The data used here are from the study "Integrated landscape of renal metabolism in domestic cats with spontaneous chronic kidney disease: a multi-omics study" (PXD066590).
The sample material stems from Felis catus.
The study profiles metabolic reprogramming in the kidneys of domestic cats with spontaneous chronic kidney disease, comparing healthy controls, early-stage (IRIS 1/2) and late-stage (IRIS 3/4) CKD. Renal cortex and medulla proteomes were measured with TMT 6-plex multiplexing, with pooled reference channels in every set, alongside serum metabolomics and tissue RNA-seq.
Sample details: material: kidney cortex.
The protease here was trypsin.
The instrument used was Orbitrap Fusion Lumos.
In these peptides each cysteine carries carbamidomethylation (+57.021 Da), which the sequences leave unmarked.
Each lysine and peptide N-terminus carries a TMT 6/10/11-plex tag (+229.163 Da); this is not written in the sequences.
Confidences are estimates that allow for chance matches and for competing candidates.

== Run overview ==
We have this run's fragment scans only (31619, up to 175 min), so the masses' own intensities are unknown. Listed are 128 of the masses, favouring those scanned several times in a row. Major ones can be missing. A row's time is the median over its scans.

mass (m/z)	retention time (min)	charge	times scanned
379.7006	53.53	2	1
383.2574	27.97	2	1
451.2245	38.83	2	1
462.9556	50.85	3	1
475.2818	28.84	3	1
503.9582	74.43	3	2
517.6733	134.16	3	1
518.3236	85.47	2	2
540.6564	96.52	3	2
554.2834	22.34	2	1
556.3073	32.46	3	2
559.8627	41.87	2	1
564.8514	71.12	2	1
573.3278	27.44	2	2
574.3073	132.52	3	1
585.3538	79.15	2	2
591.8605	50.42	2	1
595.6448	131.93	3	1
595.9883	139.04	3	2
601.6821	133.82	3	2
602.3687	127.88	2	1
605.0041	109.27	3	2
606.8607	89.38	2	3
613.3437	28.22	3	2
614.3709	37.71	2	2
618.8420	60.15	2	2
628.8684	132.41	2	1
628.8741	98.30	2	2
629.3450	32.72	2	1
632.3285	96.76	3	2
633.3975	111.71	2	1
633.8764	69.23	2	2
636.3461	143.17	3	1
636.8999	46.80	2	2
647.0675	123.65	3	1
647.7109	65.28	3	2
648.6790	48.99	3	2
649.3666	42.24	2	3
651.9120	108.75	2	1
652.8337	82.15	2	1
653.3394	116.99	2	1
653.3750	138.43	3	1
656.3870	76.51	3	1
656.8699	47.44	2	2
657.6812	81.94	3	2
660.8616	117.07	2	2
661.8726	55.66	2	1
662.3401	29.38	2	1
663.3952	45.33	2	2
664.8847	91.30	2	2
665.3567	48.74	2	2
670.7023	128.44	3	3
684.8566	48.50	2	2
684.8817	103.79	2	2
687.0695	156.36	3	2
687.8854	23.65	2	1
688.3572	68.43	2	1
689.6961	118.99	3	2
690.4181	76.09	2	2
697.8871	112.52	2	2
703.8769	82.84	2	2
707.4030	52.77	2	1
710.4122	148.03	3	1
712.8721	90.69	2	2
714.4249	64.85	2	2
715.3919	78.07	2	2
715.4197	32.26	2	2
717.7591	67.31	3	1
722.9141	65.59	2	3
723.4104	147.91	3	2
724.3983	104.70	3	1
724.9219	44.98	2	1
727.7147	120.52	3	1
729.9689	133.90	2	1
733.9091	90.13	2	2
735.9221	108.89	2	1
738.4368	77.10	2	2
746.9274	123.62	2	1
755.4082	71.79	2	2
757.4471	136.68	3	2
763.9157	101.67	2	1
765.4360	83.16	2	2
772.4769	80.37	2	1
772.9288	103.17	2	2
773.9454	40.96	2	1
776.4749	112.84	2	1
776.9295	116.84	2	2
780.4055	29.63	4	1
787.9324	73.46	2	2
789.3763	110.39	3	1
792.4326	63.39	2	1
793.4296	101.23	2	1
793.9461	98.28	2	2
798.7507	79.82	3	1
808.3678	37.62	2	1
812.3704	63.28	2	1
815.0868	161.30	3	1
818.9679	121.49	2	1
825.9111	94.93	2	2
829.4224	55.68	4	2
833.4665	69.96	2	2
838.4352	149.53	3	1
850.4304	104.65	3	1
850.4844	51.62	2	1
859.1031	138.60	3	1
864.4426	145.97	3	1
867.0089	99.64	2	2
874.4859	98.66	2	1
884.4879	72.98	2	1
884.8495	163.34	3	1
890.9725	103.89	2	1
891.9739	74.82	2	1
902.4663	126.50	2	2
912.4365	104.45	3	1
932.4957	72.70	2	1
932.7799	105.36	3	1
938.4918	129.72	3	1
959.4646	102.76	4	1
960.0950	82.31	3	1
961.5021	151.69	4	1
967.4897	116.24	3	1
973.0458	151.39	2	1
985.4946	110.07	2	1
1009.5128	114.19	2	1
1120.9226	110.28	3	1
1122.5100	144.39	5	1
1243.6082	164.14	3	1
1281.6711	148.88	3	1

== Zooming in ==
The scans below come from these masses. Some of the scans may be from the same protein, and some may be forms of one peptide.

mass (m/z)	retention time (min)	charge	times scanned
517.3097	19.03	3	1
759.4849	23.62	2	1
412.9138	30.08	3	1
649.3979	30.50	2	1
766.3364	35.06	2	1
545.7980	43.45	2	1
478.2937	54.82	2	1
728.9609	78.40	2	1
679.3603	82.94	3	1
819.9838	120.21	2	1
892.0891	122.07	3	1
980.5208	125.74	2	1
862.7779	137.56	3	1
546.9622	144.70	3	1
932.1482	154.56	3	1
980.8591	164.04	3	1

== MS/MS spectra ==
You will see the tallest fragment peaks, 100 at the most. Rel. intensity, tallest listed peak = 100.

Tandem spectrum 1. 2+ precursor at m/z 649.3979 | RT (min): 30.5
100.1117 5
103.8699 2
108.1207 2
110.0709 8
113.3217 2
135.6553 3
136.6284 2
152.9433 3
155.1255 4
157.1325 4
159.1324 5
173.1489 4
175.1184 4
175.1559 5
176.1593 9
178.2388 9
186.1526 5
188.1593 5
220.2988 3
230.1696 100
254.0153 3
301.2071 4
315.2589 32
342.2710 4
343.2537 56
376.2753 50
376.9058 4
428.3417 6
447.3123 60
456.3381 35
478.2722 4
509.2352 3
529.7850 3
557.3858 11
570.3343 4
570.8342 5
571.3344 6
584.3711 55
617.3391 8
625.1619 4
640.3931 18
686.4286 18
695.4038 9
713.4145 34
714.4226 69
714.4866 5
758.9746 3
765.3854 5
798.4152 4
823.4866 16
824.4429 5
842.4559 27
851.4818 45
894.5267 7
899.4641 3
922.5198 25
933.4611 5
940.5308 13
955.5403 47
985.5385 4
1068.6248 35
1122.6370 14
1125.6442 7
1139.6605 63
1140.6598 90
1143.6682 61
Ions assigned: 230.1696 -> cleaved tag, 714.4226 -> b_4, 447.3123 -> y_2, 343.2537 -> b_1, 584.3711 -> y_3, 376.2753 -> y_1, 955.5403 -> y_6, 851.4818 -> b_5, 456.3381 -> b_2, 713.4145 -> y_4, 315.2589 -> a_1, 842.4559 -> y_5, 922.5198 -> b_6, 640.3931 -> precursor-H2O++, 686.4286 -> a_4, 823.4866 -> a_5, 557.3858 -> a_3, 695.4038 -> y_4-H2O, 110.0709 -> Imm-H, 894.5267 -> a_6, 428.3417 -> a_2, 824.4429 -> y_5-H2O, 478.2722 -> y_6++, 509.2352 -> internal-LEEH
Ranking:
- LLEEHAK - 0.99

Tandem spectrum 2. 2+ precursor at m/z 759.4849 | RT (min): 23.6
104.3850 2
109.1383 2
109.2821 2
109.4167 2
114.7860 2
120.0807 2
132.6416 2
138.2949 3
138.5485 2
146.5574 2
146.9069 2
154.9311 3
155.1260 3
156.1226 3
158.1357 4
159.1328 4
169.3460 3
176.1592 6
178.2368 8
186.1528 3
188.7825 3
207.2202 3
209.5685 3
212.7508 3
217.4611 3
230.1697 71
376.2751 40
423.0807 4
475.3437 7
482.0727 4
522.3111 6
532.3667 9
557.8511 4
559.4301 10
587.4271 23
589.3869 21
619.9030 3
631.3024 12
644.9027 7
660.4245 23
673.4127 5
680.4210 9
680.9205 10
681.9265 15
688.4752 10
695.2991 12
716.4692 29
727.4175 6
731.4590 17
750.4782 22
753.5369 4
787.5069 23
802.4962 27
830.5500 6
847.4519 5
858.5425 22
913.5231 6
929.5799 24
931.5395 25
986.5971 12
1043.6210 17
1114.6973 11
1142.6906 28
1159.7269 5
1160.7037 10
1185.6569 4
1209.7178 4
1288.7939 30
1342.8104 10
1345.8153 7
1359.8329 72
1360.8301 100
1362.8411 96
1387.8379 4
Ions assigned: 230.1697 -> cleaved tag, 376.2751 -> y_1, 716.4692 -> b_2, 1142.6906 -> b_8, 802.4962 -> y_7, 931.5395 -> y_8, 929.5799 -> b_5, 587.4271 -> b_1, 660.4245 -> y_5, 787.5069 -> b_3, 750.4782 -> precursor-H2O++, 858.5425 -> b_4, 589.3869 -> y_4, 731.4590 -> y_6, 1043.6210 -> b_7, 986.5971 -> b_6, 1114.6973 -> a_8, 559.4301 -> a_1, 688.4752 -> a_2, 532.3667 -> y_3, 475.3437 -> y_2, 830.5500 -> a_4, 522.3111 -> b_7++, 913.5231 -> y_8-H2O
Ranking:
- KEAAAGGVK - 0.99

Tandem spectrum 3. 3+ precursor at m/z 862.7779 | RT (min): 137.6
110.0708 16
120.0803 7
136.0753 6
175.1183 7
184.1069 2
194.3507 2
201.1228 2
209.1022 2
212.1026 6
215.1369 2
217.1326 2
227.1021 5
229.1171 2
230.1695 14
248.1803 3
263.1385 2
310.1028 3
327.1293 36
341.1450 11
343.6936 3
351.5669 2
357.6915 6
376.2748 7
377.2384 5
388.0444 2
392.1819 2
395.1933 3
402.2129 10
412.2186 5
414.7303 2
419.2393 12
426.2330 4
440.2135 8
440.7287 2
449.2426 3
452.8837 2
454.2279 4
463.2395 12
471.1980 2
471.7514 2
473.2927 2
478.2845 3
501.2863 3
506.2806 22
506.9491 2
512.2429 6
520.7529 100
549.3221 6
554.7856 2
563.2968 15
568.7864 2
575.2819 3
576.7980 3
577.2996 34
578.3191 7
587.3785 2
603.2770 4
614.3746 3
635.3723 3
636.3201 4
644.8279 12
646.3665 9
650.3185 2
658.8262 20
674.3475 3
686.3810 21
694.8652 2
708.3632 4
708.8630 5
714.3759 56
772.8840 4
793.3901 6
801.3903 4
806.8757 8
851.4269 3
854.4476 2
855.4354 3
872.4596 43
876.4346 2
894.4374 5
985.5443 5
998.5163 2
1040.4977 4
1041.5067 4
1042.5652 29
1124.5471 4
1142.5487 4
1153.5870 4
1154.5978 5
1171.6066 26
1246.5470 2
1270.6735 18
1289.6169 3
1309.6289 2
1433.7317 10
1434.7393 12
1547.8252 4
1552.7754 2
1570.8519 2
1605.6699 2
Ions assigned: 520.7529 -> b_7++, 714.3759 -> b_4, 872.4596 -> y_7, 327.1293 -> internal-PND, 577.2996 -> b_8++, 1042.5652 -> y_9, 1171.6066 -> y_10, 506.2806 -> b_2, 686.3810 -> a_4, 658.8262 -> b_9++, 1270.6735 -> y_11, 110.0708 -> Imm-H, 230.1695 -> cleaved tag, 1434.7393 -> y_12 isotope, 419.2393 -> y_3, 463.2395 -> b_6++, 341.1450 -> internal-PEN, 1433.7317 -> y_12, 402.2129 -> y_3-NH3, 646.3665 -> y_5, 440.2135 -> internal-PNDL, 120.0803 -> Imm-F, 175.1183 -> y_1, 357.6915 -> b_4++, 212.1026 -> internal-PN, 512.2429 -> b_7-NH3++, 136.0753 -> Imm-Y, 549.3221 -> a_3, 985.5443 -> y_8, 377.2384 -> b_1, 708.8630 -> y_12-NH3++, 227.1021 -> internal-PE, 1154.5978 -> b_8 isotope, 1153.5870 -> b_8, 1041.5067 -> b_7 isotope, 603.2770 -> internal-PNDLY, 708.3632 -> b_10++, 454.2279 -> internal-LPEN, 772.8840 -> b_11++, 1040.4977 -> b_7, 801.3903 -> b_12++, 478.2845 -> a_2, 855.4354 -> y_7-NH3, 201.1228 -> internal-DL-CO, 229.1171 -> internal-DL, 854.4476 -> y_7-H2O, 392.1819 -> internal-DLY, 650.3185 -> b_9-NH3++, 568.7864 -> b_8-NH3++, 184.1069 -> internal-PN-CO, 209.1022 -> internal-AH, 263.1385 -> internal-YV
Ranking:
- FEAHPNDLYVEGLPENIPFR - 0.99

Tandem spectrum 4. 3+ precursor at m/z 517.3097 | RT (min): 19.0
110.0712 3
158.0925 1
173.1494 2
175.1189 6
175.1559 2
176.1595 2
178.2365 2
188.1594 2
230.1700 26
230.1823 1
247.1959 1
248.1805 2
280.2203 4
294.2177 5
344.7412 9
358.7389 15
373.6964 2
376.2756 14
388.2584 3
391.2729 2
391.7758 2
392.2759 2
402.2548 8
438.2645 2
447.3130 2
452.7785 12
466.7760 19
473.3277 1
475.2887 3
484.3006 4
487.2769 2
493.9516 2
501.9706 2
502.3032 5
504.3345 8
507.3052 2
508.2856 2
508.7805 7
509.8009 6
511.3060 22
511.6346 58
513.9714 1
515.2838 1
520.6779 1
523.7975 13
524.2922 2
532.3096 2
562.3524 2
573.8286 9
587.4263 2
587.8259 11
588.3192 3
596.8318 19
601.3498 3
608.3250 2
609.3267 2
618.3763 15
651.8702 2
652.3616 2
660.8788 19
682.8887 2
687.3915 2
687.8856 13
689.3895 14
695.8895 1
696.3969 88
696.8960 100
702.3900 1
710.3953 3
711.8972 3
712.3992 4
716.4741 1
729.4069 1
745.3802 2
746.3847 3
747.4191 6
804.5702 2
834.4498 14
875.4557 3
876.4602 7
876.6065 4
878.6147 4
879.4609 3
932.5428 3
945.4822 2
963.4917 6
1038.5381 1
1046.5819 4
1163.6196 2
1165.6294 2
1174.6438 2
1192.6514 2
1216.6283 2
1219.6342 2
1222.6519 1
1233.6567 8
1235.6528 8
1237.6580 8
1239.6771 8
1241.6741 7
Ions assigned: 511.6346 -> precursor-NH3+++, 230.1700 -> cleaved tag, 511.3060 -> precursor-H2O+++, 466.7760 -> b_4++, 618.3763 -> y_3, 358.7389 -> b_2++, 376.2756 -> y_1, 834.4498 -> y_5, 523.7975 -> b_5++, 587.8259 -> b_6++, 402.2548 -> b_3++, 504.3345 -> y_2, 963.4917 -> y_6, 747.4191 -> y_4, 294.2177 -> b_1++, 1046.5819 -> b_5, 932.5428 -> b_4, 601.3498 -> y_3-NH3, 587.4263 -> b_1, 945.4822 -> y_6-H2O, 1174.6438 -> b_6, 729.4069 -> y_4-H2O, 716.4741 -> b_2, 515.2838 -> b_5-NH3++
Ranking:
- KESENQK - 0.99

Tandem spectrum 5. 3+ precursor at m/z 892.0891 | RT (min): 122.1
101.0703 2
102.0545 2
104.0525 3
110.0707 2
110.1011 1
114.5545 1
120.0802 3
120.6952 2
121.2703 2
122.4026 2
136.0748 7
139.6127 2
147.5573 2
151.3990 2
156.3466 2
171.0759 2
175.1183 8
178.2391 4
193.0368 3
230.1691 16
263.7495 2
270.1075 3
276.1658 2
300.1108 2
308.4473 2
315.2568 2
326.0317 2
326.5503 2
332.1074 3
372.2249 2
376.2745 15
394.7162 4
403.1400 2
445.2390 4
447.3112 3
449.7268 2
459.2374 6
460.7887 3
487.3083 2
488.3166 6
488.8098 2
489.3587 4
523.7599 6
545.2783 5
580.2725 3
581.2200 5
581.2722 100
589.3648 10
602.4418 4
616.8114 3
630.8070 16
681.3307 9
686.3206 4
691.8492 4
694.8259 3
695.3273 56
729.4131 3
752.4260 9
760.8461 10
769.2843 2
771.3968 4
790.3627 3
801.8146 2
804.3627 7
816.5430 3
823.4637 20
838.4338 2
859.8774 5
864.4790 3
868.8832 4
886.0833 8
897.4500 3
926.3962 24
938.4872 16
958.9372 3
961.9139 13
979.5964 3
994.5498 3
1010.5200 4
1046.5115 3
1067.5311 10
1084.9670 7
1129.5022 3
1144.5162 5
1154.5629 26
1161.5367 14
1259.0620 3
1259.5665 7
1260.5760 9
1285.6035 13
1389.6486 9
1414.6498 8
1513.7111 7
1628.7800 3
Ions assigned: 581.2722 -> b_7++, 695.3273 -> b_9++, 1154.5629 -> y_10, 926.3962 -> b_13++, 823.4637 -> y_7, 230.1691 -> cleaved tag, 630.8070 -> b_8++, 938.4872 -> y_8, 1161.5367 -> b_7, 1285.6035 -> y_11, 961.9139 -> b_14++, 760.8461 -> b_10++, 1067.5311 -> y_9, 589.3648 -> y_5, 1389.6486 -> b_9, 752.4260 -> y_6, 175.1183 -> y_1, 886.0833 -> precursor-H2O+++, 1414.6498 -> y_12, 804.3627 -> b_11++, 1513.7111 -> y_13, 1084.9670 -> b_16-H2O++, 136.0748 -> Imm-Y, 523.7599 -> b_6++, 488.3166 -> y_4, 459.2374 -> b_5++, 859.8774 -> b_12-H2O++, 1144.5162 -> b_7-NH3, 868.8832 -> b_12++, 686.3206 -> b_9-H2O++, 771.3968 -> b_4-NH3, 394.7162 -> b_4++, 1046.5115 -> b_6, 332.1074 -> internal-SED, 104.0525 -> Imm-M, 276.1658 -> y_2, 102.0545 -> Imm-E, 372.2249 -> y_3-NH3, 315.2568 -> a_1
Ranking:
- IRCEEEDVEMSEDAYTVLTR - 0.99

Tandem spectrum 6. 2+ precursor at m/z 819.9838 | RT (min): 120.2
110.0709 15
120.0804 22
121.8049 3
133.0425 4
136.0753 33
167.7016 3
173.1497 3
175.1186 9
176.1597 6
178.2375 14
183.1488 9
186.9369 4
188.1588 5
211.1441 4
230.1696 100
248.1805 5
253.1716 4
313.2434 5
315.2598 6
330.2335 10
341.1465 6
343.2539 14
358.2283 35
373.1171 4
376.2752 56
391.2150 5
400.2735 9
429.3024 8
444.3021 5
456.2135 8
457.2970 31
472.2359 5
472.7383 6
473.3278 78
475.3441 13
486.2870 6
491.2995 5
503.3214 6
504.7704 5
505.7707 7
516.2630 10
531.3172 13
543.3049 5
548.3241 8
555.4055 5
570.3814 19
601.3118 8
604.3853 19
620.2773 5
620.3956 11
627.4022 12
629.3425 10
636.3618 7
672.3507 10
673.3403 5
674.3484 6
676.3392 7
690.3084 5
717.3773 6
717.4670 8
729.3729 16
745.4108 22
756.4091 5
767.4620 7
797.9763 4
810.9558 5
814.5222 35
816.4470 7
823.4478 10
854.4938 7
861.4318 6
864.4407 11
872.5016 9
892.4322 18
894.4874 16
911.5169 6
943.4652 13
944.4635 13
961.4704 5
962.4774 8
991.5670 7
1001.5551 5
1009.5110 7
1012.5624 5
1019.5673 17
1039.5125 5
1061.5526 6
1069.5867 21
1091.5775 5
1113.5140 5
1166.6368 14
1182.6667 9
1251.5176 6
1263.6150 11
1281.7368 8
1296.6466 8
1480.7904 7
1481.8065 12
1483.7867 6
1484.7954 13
Ions assigned: 230.1696 -> cleaved tag, 473.3278 -> y_2, 376.2752 -> y_1, 358.2283 -> b_1, 457.2970 -> b_2, 120.0804 -> Imm-F, 1069.5867 -> y_8, 570.3814 -> b_3, 1019.5673 -> b_8, 894.4874 -> y_6-NH3, 1166.6368 -> b_9, 627.4022 -> b_4, 620.3956 -> y_3, 330.2335 -> a_1, 1182.6667 -> y_9, 872.5016 -> b_7, 429.3024 -> a_2, 1281.7368 -> y_10, 854.4938 -> y_5, 767.4620 -> y_4, 911.5169 -> y_6, 1012.5624 -> y_7, 1001.5551 -> b_8-H2O
Ranking:
- QVIGTGSFFPK - 0.99

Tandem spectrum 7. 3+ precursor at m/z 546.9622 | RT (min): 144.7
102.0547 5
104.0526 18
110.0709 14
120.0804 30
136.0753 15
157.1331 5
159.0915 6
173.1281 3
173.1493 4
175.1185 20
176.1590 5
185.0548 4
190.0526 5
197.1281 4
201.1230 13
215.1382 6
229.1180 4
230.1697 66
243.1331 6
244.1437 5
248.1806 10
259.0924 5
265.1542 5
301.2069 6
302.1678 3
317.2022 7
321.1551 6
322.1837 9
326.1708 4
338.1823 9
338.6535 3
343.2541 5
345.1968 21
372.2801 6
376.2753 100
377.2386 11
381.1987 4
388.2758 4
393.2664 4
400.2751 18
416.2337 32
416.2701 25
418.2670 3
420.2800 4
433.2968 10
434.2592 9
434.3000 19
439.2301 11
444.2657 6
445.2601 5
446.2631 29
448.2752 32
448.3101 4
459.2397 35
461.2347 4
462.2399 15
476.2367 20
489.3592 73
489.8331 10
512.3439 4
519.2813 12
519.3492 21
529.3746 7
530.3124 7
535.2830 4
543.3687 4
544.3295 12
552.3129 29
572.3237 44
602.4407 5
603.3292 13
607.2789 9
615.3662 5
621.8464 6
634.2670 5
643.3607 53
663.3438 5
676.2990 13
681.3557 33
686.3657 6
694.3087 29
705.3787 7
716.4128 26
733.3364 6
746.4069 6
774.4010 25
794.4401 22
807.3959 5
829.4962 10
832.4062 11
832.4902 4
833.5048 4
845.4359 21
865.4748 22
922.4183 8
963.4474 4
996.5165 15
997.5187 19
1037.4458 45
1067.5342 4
Ions assigned: 230.1697 -> cleaved tag, 643.3607 -> b_4, 572.3237 -> b_3, 459.2397 -> b_2, 681.3557 -> y_5, 552.3129 -> y_4, 774.4010 -> b_5, 865.4748 -> y_7, 794.4401 -> y_6, 845.4359 -> b_6, 345.1968 -> b_1, 175.1185 -> y_1, 104.0526 -> Imm-M, 136.0753 -> Imm-Y, 996.5165 -> y_8, 544.3295 -> a_3, 439.2301 -> y_3, 338.1823 -> y_2, 317.2022 -> a_1, 321.1551 -> y_2-NH3, 746.4069 -> a_5, 102.0547 -> Imm-E, 663.3438 -> y_5-H2O, 615.3662 -> a_4, 535.2830 -> y_4-NH3
Ranking:
- N[Deamidated]NIAMALELTYR - 0.95

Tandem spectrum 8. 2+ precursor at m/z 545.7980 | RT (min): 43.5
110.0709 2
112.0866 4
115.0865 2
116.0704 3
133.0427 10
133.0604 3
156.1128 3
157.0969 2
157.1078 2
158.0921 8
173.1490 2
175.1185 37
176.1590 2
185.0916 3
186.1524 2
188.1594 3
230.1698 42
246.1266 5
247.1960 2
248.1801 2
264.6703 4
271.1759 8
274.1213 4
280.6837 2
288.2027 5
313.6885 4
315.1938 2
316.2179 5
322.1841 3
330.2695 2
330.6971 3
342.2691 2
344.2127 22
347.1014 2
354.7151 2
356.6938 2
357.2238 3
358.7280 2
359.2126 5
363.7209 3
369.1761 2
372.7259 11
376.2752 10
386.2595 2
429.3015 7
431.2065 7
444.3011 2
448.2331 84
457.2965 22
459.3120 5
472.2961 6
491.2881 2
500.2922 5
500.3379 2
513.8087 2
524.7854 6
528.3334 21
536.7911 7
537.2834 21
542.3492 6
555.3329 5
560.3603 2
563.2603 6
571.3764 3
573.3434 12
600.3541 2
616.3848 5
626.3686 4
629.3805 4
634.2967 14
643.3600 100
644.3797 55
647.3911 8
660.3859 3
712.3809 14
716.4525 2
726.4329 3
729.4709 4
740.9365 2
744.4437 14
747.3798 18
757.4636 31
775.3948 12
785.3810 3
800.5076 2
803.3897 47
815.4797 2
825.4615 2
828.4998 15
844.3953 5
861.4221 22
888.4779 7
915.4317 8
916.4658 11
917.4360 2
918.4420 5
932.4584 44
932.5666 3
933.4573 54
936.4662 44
Ions assigned: 643.3600 -> b_4, 448.2331 -> y_3, 803.3897 -> b_5, 230.1698 -> cleaved tag, 175.1185 -> y_1, 457.2965 -> b_2, 344.2127 -> b_1, 528.3334 -> b_3, 537.2834 -> precursor-NH3++, 747.3798 -> y_6, 634.2967 -> y_5, 775.3948 -> a_5, 916.4658 -> b_6, 133.0427 -> Imm-C(cam), 158.0921 -> y_1-NH3, 271.1759 -> y_2-NH3, 429.3015 -> a_2, 888.4779 -> a_6, 536.7911 -> precursor-H2O++, 431.2065 -> y_3-NH3, 563.2603 -> y_4, 288.2027 -> y_2, 316.2179 -> a_1, 246.1266 -> internal-CL-CO, 112.0866 -> Imm-R-NH3, 274.1213 -> internal-CL, 785.3810 -> b_5-H2O, 347.1014 -> internal-ADC, 500.3379 -> a_3, 157.1078 -> y_1-H2O
Ranking:
- NLADCLR - 0.99

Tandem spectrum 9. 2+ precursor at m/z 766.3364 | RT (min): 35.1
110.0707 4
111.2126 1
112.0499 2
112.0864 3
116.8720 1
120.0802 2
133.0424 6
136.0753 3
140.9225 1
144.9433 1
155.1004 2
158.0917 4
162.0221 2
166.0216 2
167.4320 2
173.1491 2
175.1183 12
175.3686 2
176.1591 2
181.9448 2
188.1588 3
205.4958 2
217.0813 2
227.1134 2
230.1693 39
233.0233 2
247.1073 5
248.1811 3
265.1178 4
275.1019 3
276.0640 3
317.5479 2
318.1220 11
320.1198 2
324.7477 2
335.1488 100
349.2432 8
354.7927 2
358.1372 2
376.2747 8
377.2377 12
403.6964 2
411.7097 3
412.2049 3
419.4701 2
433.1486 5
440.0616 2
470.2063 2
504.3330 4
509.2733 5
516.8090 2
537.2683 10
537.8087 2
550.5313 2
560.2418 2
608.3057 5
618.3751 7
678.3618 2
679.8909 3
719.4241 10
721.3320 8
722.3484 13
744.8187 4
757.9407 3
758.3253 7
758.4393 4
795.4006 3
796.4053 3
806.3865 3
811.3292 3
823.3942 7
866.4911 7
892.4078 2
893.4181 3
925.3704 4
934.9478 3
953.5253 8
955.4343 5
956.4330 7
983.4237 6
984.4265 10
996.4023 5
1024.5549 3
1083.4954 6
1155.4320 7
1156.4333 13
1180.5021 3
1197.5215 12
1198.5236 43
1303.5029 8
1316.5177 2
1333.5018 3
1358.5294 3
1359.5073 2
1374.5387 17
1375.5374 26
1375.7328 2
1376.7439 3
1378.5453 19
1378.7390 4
Ions assigned: 335.1488 -> y_2, 230.1693 -> cleaved tag, 722.3484 -> b_4, 175.1183 -> y_1, 377.2377 -> b_1, 1197.5215 -> b_8, 318.1220 -> y_2-NH3, 537.2683 -> b_2, 349.2432 -> a_1, 823.3942 -> b_5, 1155.4320 -> y_9, 133.0424 -> Imm-C(cam), 983.4237 -> b_6, 433.1486 -> y_3-NH3, 608.3057 -> b_3, 955.4343 -> a_6, 509.2733 -> a_2, 158.0917 -> y_1-NH3, 796.4053 -> a_5 isotope, 795.4006 -> a_5, 1180.5021 -> b_8-NH3, 112.0864 -> Imm-R-NH3, 120.0802 -> Imm-F
Ranking:
- FCANTCVDCR - 0.99

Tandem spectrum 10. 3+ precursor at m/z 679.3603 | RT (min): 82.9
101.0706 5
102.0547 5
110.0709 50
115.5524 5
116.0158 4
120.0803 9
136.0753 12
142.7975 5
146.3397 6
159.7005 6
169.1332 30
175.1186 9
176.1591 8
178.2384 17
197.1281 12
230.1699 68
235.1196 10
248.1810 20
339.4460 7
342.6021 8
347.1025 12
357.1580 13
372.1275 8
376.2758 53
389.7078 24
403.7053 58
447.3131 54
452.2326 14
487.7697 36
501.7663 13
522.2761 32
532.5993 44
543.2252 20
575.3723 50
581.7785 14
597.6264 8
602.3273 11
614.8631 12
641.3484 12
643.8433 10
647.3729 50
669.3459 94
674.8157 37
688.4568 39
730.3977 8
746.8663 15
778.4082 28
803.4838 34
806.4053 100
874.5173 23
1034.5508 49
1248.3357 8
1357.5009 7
Ions assigned: 806.4053 -> b_4, 669.3459 -> b_3, 230.1699 -> cleaved tag, 403.7053 -> b_4++, 447.3131 -> y_2, 376.2758 -> y_1, 110.0709 -> Imm-H, 575.3723 -> y_3, 1034.5508 -> y_7, 688.4568 -> y_4, 674.8157 -> b_9++, 803.4838 -> y_5, 522.2761 -> b_2, 169.1332 -> internal-PV-CO, 778.4082 -> a_4, 874.5173 -> y_6, 543.2252 -> internal-PVCAD, 452.2326 -> b_5++, 581.7785 -> b_7++, 357.1580 -> internal-PVC, 501.7663 -> b_6++, 136.0753 -> Imm-Y, 347.1025 -> internal-CAD, 641.3484 -> a_3, 197.1281 -> internal-PV, 235.1196 -> internal-HP, 120.0803 -> Imm-F, 101.0706 -> Imm-Q, 102.0547 -> Imm-E
Ranking:
- YEFHPVCADLQAK - 0.99

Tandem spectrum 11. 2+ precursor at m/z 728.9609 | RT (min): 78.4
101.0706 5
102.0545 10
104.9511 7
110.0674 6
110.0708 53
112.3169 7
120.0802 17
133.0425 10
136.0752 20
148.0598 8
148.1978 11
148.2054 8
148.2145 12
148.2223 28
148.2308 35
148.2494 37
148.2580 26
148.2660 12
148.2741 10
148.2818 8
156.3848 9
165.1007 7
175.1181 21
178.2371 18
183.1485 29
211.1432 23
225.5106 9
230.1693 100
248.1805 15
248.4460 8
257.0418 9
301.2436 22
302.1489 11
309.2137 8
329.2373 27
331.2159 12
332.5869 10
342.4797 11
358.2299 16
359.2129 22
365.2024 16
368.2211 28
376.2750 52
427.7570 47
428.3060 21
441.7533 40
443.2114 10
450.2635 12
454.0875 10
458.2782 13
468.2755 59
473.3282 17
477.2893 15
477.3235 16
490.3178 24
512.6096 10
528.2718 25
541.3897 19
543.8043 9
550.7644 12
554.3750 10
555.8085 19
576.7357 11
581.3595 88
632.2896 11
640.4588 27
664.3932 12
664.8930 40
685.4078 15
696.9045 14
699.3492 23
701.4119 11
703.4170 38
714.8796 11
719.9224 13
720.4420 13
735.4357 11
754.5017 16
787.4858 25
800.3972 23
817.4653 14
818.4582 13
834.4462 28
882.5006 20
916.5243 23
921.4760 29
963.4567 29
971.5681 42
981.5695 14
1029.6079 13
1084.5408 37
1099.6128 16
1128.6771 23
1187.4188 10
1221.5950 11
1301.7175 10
Ions assigned: 230.1693 -> cleaved tag, 376.2750 -> y_1, 703.4170 -> y_4, 640.4588 -> b_4, 329.2373 -> b_1, 916.5243 -> y_6, 1128.6771 -> y_8, 301.2436 -> a_1, 428.3060 -> b_2, 541.3897 -> b_3, 754.5017 -> b_5, 477.3235 -> y_2, 685.4078 -> y_4-H2O, 817.4653 -> y_5, 1029.6079 -> y_7, 720.4420 -> precursor-NH3++, 102.0545 -> Imm-E
Ranking:
- VVIVNPETK - 0.99

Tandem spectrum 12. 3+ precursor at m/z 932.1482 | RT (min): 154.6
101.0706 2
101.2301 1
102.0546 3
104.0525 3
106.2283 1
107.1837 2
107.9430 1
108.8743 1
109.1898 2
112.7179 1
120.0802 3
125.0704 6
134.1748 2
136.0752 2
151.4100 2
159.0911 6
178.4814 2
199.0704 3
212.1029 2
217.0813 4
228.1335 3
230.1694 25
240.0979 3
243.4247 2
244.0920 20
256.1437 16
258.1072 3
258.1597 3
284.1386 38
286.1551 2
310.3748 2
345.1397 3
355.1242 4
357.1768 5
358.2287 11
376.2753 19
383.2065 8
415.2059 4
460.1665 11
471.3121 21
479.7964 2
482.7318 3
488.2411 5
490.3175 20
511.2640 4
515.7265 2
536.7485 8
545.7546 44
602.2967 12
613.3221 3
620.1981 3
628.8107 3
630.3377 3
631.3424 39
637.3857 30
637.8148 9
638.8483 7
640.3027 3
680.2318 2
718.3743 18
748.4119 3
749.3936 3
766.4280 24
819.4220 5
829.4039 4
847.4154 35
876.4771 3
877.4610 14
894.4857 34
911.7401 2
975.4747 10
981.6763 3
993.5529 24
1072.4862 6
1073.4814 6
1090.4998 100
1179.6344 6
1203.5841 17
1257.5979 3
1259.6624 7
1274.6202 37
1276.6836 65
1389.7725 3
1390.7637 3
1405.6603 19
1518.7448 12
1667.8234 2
Ions assigned: 1090.4998 -> b_7, 1276.6836 -> y_8, 631.3424 -> b_3, 284.1386 -> internal-PW, 1274.6202 -> b_9, 847.4154 -> b_5, 894.4857 -> y_5, 637.3857 -> y_3, 230.1694 -> cleaved tag, 766.4280 -> y_4, 993.5529 -> y_6, 471.3121 -> b_2, 244.0920 -> internal-QD, 490.3175 -> y_2, 1405.6603 -> b_10, 376.2753 -> y_1, 718.3743 -> b_4, 1203.5841 -> b_8, 256.1437 -> internal-PW-CO, 877.4610 -> y_5-NH3, 1518.7448 -> b_11, 460.1665 -> internal-SEQD, 358.2287 -> b_1, 975.4747 -> b_6, 383.2065 -> internal-PWV, 1259.6624 -> y_8-NH3, 638.8483 -> y_8++, 1073.4814 -> b_7-NH3, 1072.4862 -> b_7-H2O, 1179.6344 -> y_7, 159.0911 -> Imm-W, 357.1768 -> internal-QDL, 819.4220 -> a_5, 217.0813 -> internal-SE, 511.2640 -> internal-PWVQ, 829.4039 -> b_5-H2O, 258.1597 -> internal-WV-CO, 104.0525 -> Imm-M, 640.3027 -> internal-PWVQE, 240.0979 -> internal-EQ-H2O, 258.1072 -> internal-EQ, 120.0802 -> Imm-F, 630.3377 -> y_8-NH3++, 199.0704 -> internal-SE-H2O, 345.1397 -> internal-SEQ, 1389.7725 -> y_9, 1257.5979 -> b_9-NH3, 228.1335 -> internal-VQ, 876.4771 -> y_5-H2O, 102.0546 -> Imm-E, 748.4119 -> y_4-H2O, 286.1551 -> internal-WV, 101.0706 -> Imm-Q
Ranking:
- QLCSEQDLAMLPWVQEFNK - 0.99

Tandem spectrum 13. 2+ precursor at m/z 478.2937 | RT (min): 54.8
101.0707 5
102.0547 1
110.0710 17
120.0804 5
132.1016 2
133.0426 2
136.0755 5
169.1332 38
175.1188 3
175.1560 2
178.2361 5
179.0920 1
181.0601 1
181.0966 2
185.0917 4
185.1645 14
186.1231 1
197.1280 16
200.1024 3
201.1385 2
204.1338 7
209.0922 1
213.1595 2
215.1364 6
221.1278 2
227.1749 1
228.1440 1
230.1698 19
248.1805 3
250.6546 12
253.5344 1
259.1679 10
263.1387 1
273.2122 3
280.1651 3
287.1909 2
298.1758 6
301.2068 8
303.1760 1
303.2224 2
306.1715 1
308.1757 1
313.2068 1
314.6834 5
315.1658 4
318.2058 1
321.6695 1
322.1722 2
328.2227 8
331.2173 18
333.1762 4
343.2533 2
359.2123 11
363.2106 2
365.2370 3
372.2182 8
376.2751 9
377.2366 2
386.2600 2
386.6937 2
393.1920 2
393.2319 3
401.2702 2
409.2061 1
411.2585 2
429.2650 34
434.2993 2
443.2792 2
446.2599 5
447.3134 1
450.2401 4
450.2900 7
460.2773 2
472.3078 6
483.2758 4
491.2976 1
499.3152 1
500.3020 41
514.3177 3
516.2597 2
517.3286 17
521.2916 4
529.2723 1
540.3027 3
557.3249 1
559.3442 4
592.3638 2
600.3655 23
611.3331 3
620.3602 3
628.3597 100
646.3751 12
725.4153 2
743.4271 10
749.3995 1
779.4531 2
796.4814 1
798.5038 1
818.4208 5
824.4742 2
Ions assigned: 628.3597 -> b_4, 500.3020 -> b_3, 429.2650 -> b_2, 600.3655 -> a_4, 230.1698 -> cleaved tag, 301.2068 -> b_1, 328.2227 -> y_3, 472.3078 -> a_3, 101.0707 -> Imm-Q, 483.2758 -> b_3-NH3, 273.2122 -> a_1, 611.3331 -> b_4-NH3, 213.1595 -> y_2-H2O, 401.2702 -> a_2, 132.1016 -> y_1, 725.4153 -> b_5, 411.2585 -> b_2-H2O, 824.4742 -> b_6, 796.4814 -> a_6
Ranking:
- AQAQPVL - 0.95

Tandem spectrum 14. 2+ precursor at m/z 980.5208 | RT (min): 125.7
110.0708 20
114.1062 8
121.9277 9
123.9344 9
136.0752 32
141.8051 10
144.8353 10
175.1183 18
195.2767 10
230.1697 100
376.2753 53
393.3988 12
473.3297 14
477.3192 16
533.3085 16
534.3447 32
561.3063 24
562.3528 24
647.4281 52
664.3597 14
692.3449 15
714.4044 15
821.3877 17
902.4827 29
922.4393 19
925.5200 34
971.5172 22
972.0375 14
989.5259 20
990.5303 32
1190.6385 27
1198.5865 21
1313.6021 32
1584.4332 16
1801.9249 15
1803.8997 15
Ions assigned: 230.1697 -> cleaved tag, 376.2753 -> y_1, 647.4281 -> y_4, 925.5200 -> y_6, 1313.6021 -> b_9, 136.0752 -> Imm-Y, 534.3447 -> y_3, 561.3063 -> b_3, 971.5172 -> precursor-H2O++, 1198.5865 -> b_8, 922.4393 -> b_6, 821.3877 -> b_5, 477.3192 -> y_2, 533.3085 -> a_3, 692.3449 -> b_4
Ranking:
- TTEMETIYDLGTK - 0.99

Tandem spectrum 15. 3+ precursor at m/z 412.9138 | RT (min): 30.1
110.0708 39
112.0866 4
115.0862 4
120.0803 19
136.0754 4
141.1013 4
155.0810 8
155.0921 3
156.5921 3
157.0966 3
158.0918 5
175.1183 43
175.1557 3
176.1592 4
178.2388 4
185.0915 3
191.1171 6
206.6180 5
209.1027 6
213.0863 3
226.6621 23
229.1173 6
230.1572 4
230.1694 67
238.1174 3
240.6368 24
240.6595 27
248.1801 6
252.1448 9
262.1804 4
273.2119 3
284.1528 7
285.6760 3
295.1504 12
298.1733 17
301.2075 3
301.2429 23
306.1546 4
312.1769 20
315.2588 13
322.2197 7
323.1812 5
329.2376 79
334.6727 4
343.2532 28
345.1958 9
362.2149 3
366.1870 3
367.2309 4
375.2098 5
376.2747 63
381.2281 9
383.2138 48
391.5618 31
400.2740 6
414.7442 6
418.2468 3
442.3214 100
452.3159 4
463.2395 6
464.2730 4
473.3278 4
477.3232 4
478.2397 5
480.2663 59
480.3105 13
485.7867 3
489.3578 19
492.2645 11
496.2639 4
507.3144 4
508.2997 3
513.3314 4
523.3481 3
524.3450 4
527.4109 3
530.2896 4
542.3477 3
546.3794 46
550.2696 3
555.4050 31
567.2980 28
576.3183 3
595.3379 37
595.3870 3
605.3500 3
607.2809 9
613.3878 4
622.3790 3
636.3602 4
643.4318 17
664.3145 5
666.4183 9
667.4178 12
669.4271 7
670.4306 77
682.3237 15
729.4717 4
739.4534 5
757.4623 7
Ions assigned: 442.3214 -> b_2, 329.2376 -> b_1, 670.4306 -> b_4, 230.1694 -> cleaved tag, 480.2663 -> y_4, 383.2138 -> y_3, 175.1183 -> y_1, 110.0708 -> Imm-H, 555.4050 -> b_3, 567.2980 -> y_5, 240.6368 -> y_4++, 301.2429 -> a_1, 312.1769 -> y_2, 682.3237 -> y_6, 295.1504 -> y_2-NH3, 284.1528 -> y_5++, 757.4623 -> b_5, 209.1027 -> internal-AH, 463.2395 -> y_4-NH3, 229.1173 -> internal-LD, 739.4534 -> b_5-H2O, 158.0918 -> y_1-NH3, 664.3145 -> y_6-H2O, 729.4717 -> a_5, 306.1546 -> internal-PAH, 112.0866 -> Imm-R-NH3, 185.0915 -> internal-SP, 157.0966 -> internal-SP-CO, 550.2696 -> y_5-NH3, 527.4109 -> a_3, 156.5921 -> y_2++, 366.1870 -> y_3-NH3
Ranking:
- VILDSPAHR - 0.99

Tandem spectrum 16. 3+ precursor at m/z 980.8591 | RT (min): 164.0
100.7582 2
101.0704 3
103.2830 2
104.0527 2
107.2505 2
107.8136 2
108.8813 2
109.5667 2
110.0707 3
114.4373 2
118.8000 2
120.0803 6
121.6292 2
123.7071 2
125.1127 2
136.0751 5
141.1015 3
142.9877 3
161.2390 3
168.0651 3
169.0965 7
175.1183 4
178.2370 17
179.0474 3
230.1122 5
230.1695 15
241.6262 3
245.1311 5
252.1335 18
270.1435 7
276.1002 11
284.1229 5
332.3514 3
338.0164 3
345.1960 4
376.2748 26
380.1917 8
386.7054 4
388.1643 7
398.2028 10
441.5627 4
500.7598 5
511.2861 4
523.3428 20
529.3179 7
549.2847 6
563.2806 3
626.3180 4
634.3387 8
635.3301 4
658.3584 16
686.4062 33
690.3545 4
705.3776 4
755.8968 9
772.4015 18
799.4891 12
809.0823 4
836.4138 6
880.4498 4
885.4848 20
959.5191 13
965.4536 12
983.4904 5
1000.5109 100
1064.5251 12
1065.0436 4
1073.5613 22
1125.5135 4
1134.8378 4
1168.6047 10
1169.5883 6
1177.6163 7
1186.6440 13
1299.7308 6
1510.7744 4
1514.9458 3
Ions assigned: 1000.5109 -> b_7, 686.4062 -> y_3, 376.2748 -> y_1, 1073.5613 -> y_6, 885.4848 -> b_6, 523.3428 -> y_2, 252.1335 -> internal-PAT-H2O, 772.4015 -> b_5, 658.3584 -> b_4, 230.1695 -> cleaved tag, 1186.6440 -> y_7, 959.5191 -> y_5, 799.4891 -> y_4, 398.2028 -> internal-PATQ, 1168.6047 -> b_9, 388.1643 -> internal-LNC, 169.0965 -> internal-PA, 529.3179 -> b_3, 270.1435 -> internal-PAT, 1299.7308 -> y_8, 120.0803 -> Imm-F, 230.1122 -> internal-TQ, 245.1311 -> internal-IM, 983.4904 -> b_7-NH3, 284.1229 -> internal-DPA, 136.0751 -> Imm-Y, 345.1960 -> b_1, 511.2861 -> internal-PATQI, 101.0704 -> Imm-Q, 141.1015 -> internal-PA-CO, 104.0527 -> Imm-M
Ranking:
- DALENIDPATQIMILNCIYFK - 0.99

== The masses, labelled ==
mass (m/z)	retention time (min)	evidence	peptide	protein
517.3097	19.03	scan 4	KESENQK	CHCHD3
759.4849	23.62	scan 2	KEAAAGGVK	BCAP31
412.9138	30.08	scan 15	VILDSPAHR	HTRA2
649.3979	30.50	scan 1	LLEEHAK	BCAP31
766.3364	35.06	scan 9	FCANTCVDCR	FHL1
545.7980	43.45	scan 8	NLADCLR	PSMB2
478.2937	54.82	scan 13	AQAQPVL	ATP5PB
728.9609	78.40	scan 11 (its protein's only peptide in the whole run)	VVIVNPETK	DIP2B (rests on one peptide)
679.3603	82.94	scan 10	YEFHPVCADLQAK	CHCHD3
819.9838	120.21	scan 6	QVIGTGSFFPK	FHL1
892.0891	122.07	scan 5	IRCEEEDVEMSEDAYTVLTR	RUVBL2
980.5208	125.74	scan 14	TTEMETIYDLGTK	RUVBL2
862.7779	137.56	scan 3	FEAHPNDLYVEGLPENIPFR	GTF2I
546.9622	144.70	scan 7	N[Deamidated]NIAMALELTYR	ATP5PB
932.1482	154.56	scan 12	QLCSEQDLAMLPWVQEFNK	MIOX
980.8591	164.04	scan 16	DALENIDPATQIMILNCIYFK	SERPIND1

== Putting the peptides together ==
- Scans 1 and 2: 2 peptides of B-cell receptor-associated protein (BCAP31, A0ABI7VTQ7). These scans cover residues 276-284 and 343-349 of its 363 residues.
- Scans 4 and 10: 2 peptides of Coiled-coil-helix-coiled-coil-helix domain containing 3 (CHCHD3, A0ABI7WKS1). These scans cover residues 77-83 and 182-194 of its 232 residues.
- Scans 5 and 14: 2 peptides of RuvB-like helicase (RUVBL2, A0ABI7YDC1). These scans cover residues 165-177 and 373-392 of its 463 residues.
- Scans 6 and 9: 2 peptides of LIM zinc-binding domain-containing protein (FHL1, A0ABI7WN21). These scans cover residues 81-90 and 180-190 of its 326 residues.
- Scans 7 and 13: 2 peptides of ATP synthase subunit b (ATP5PB, A0ABI7Z181). These scans cover residues 202-213 and 280-286 of its 286 residues.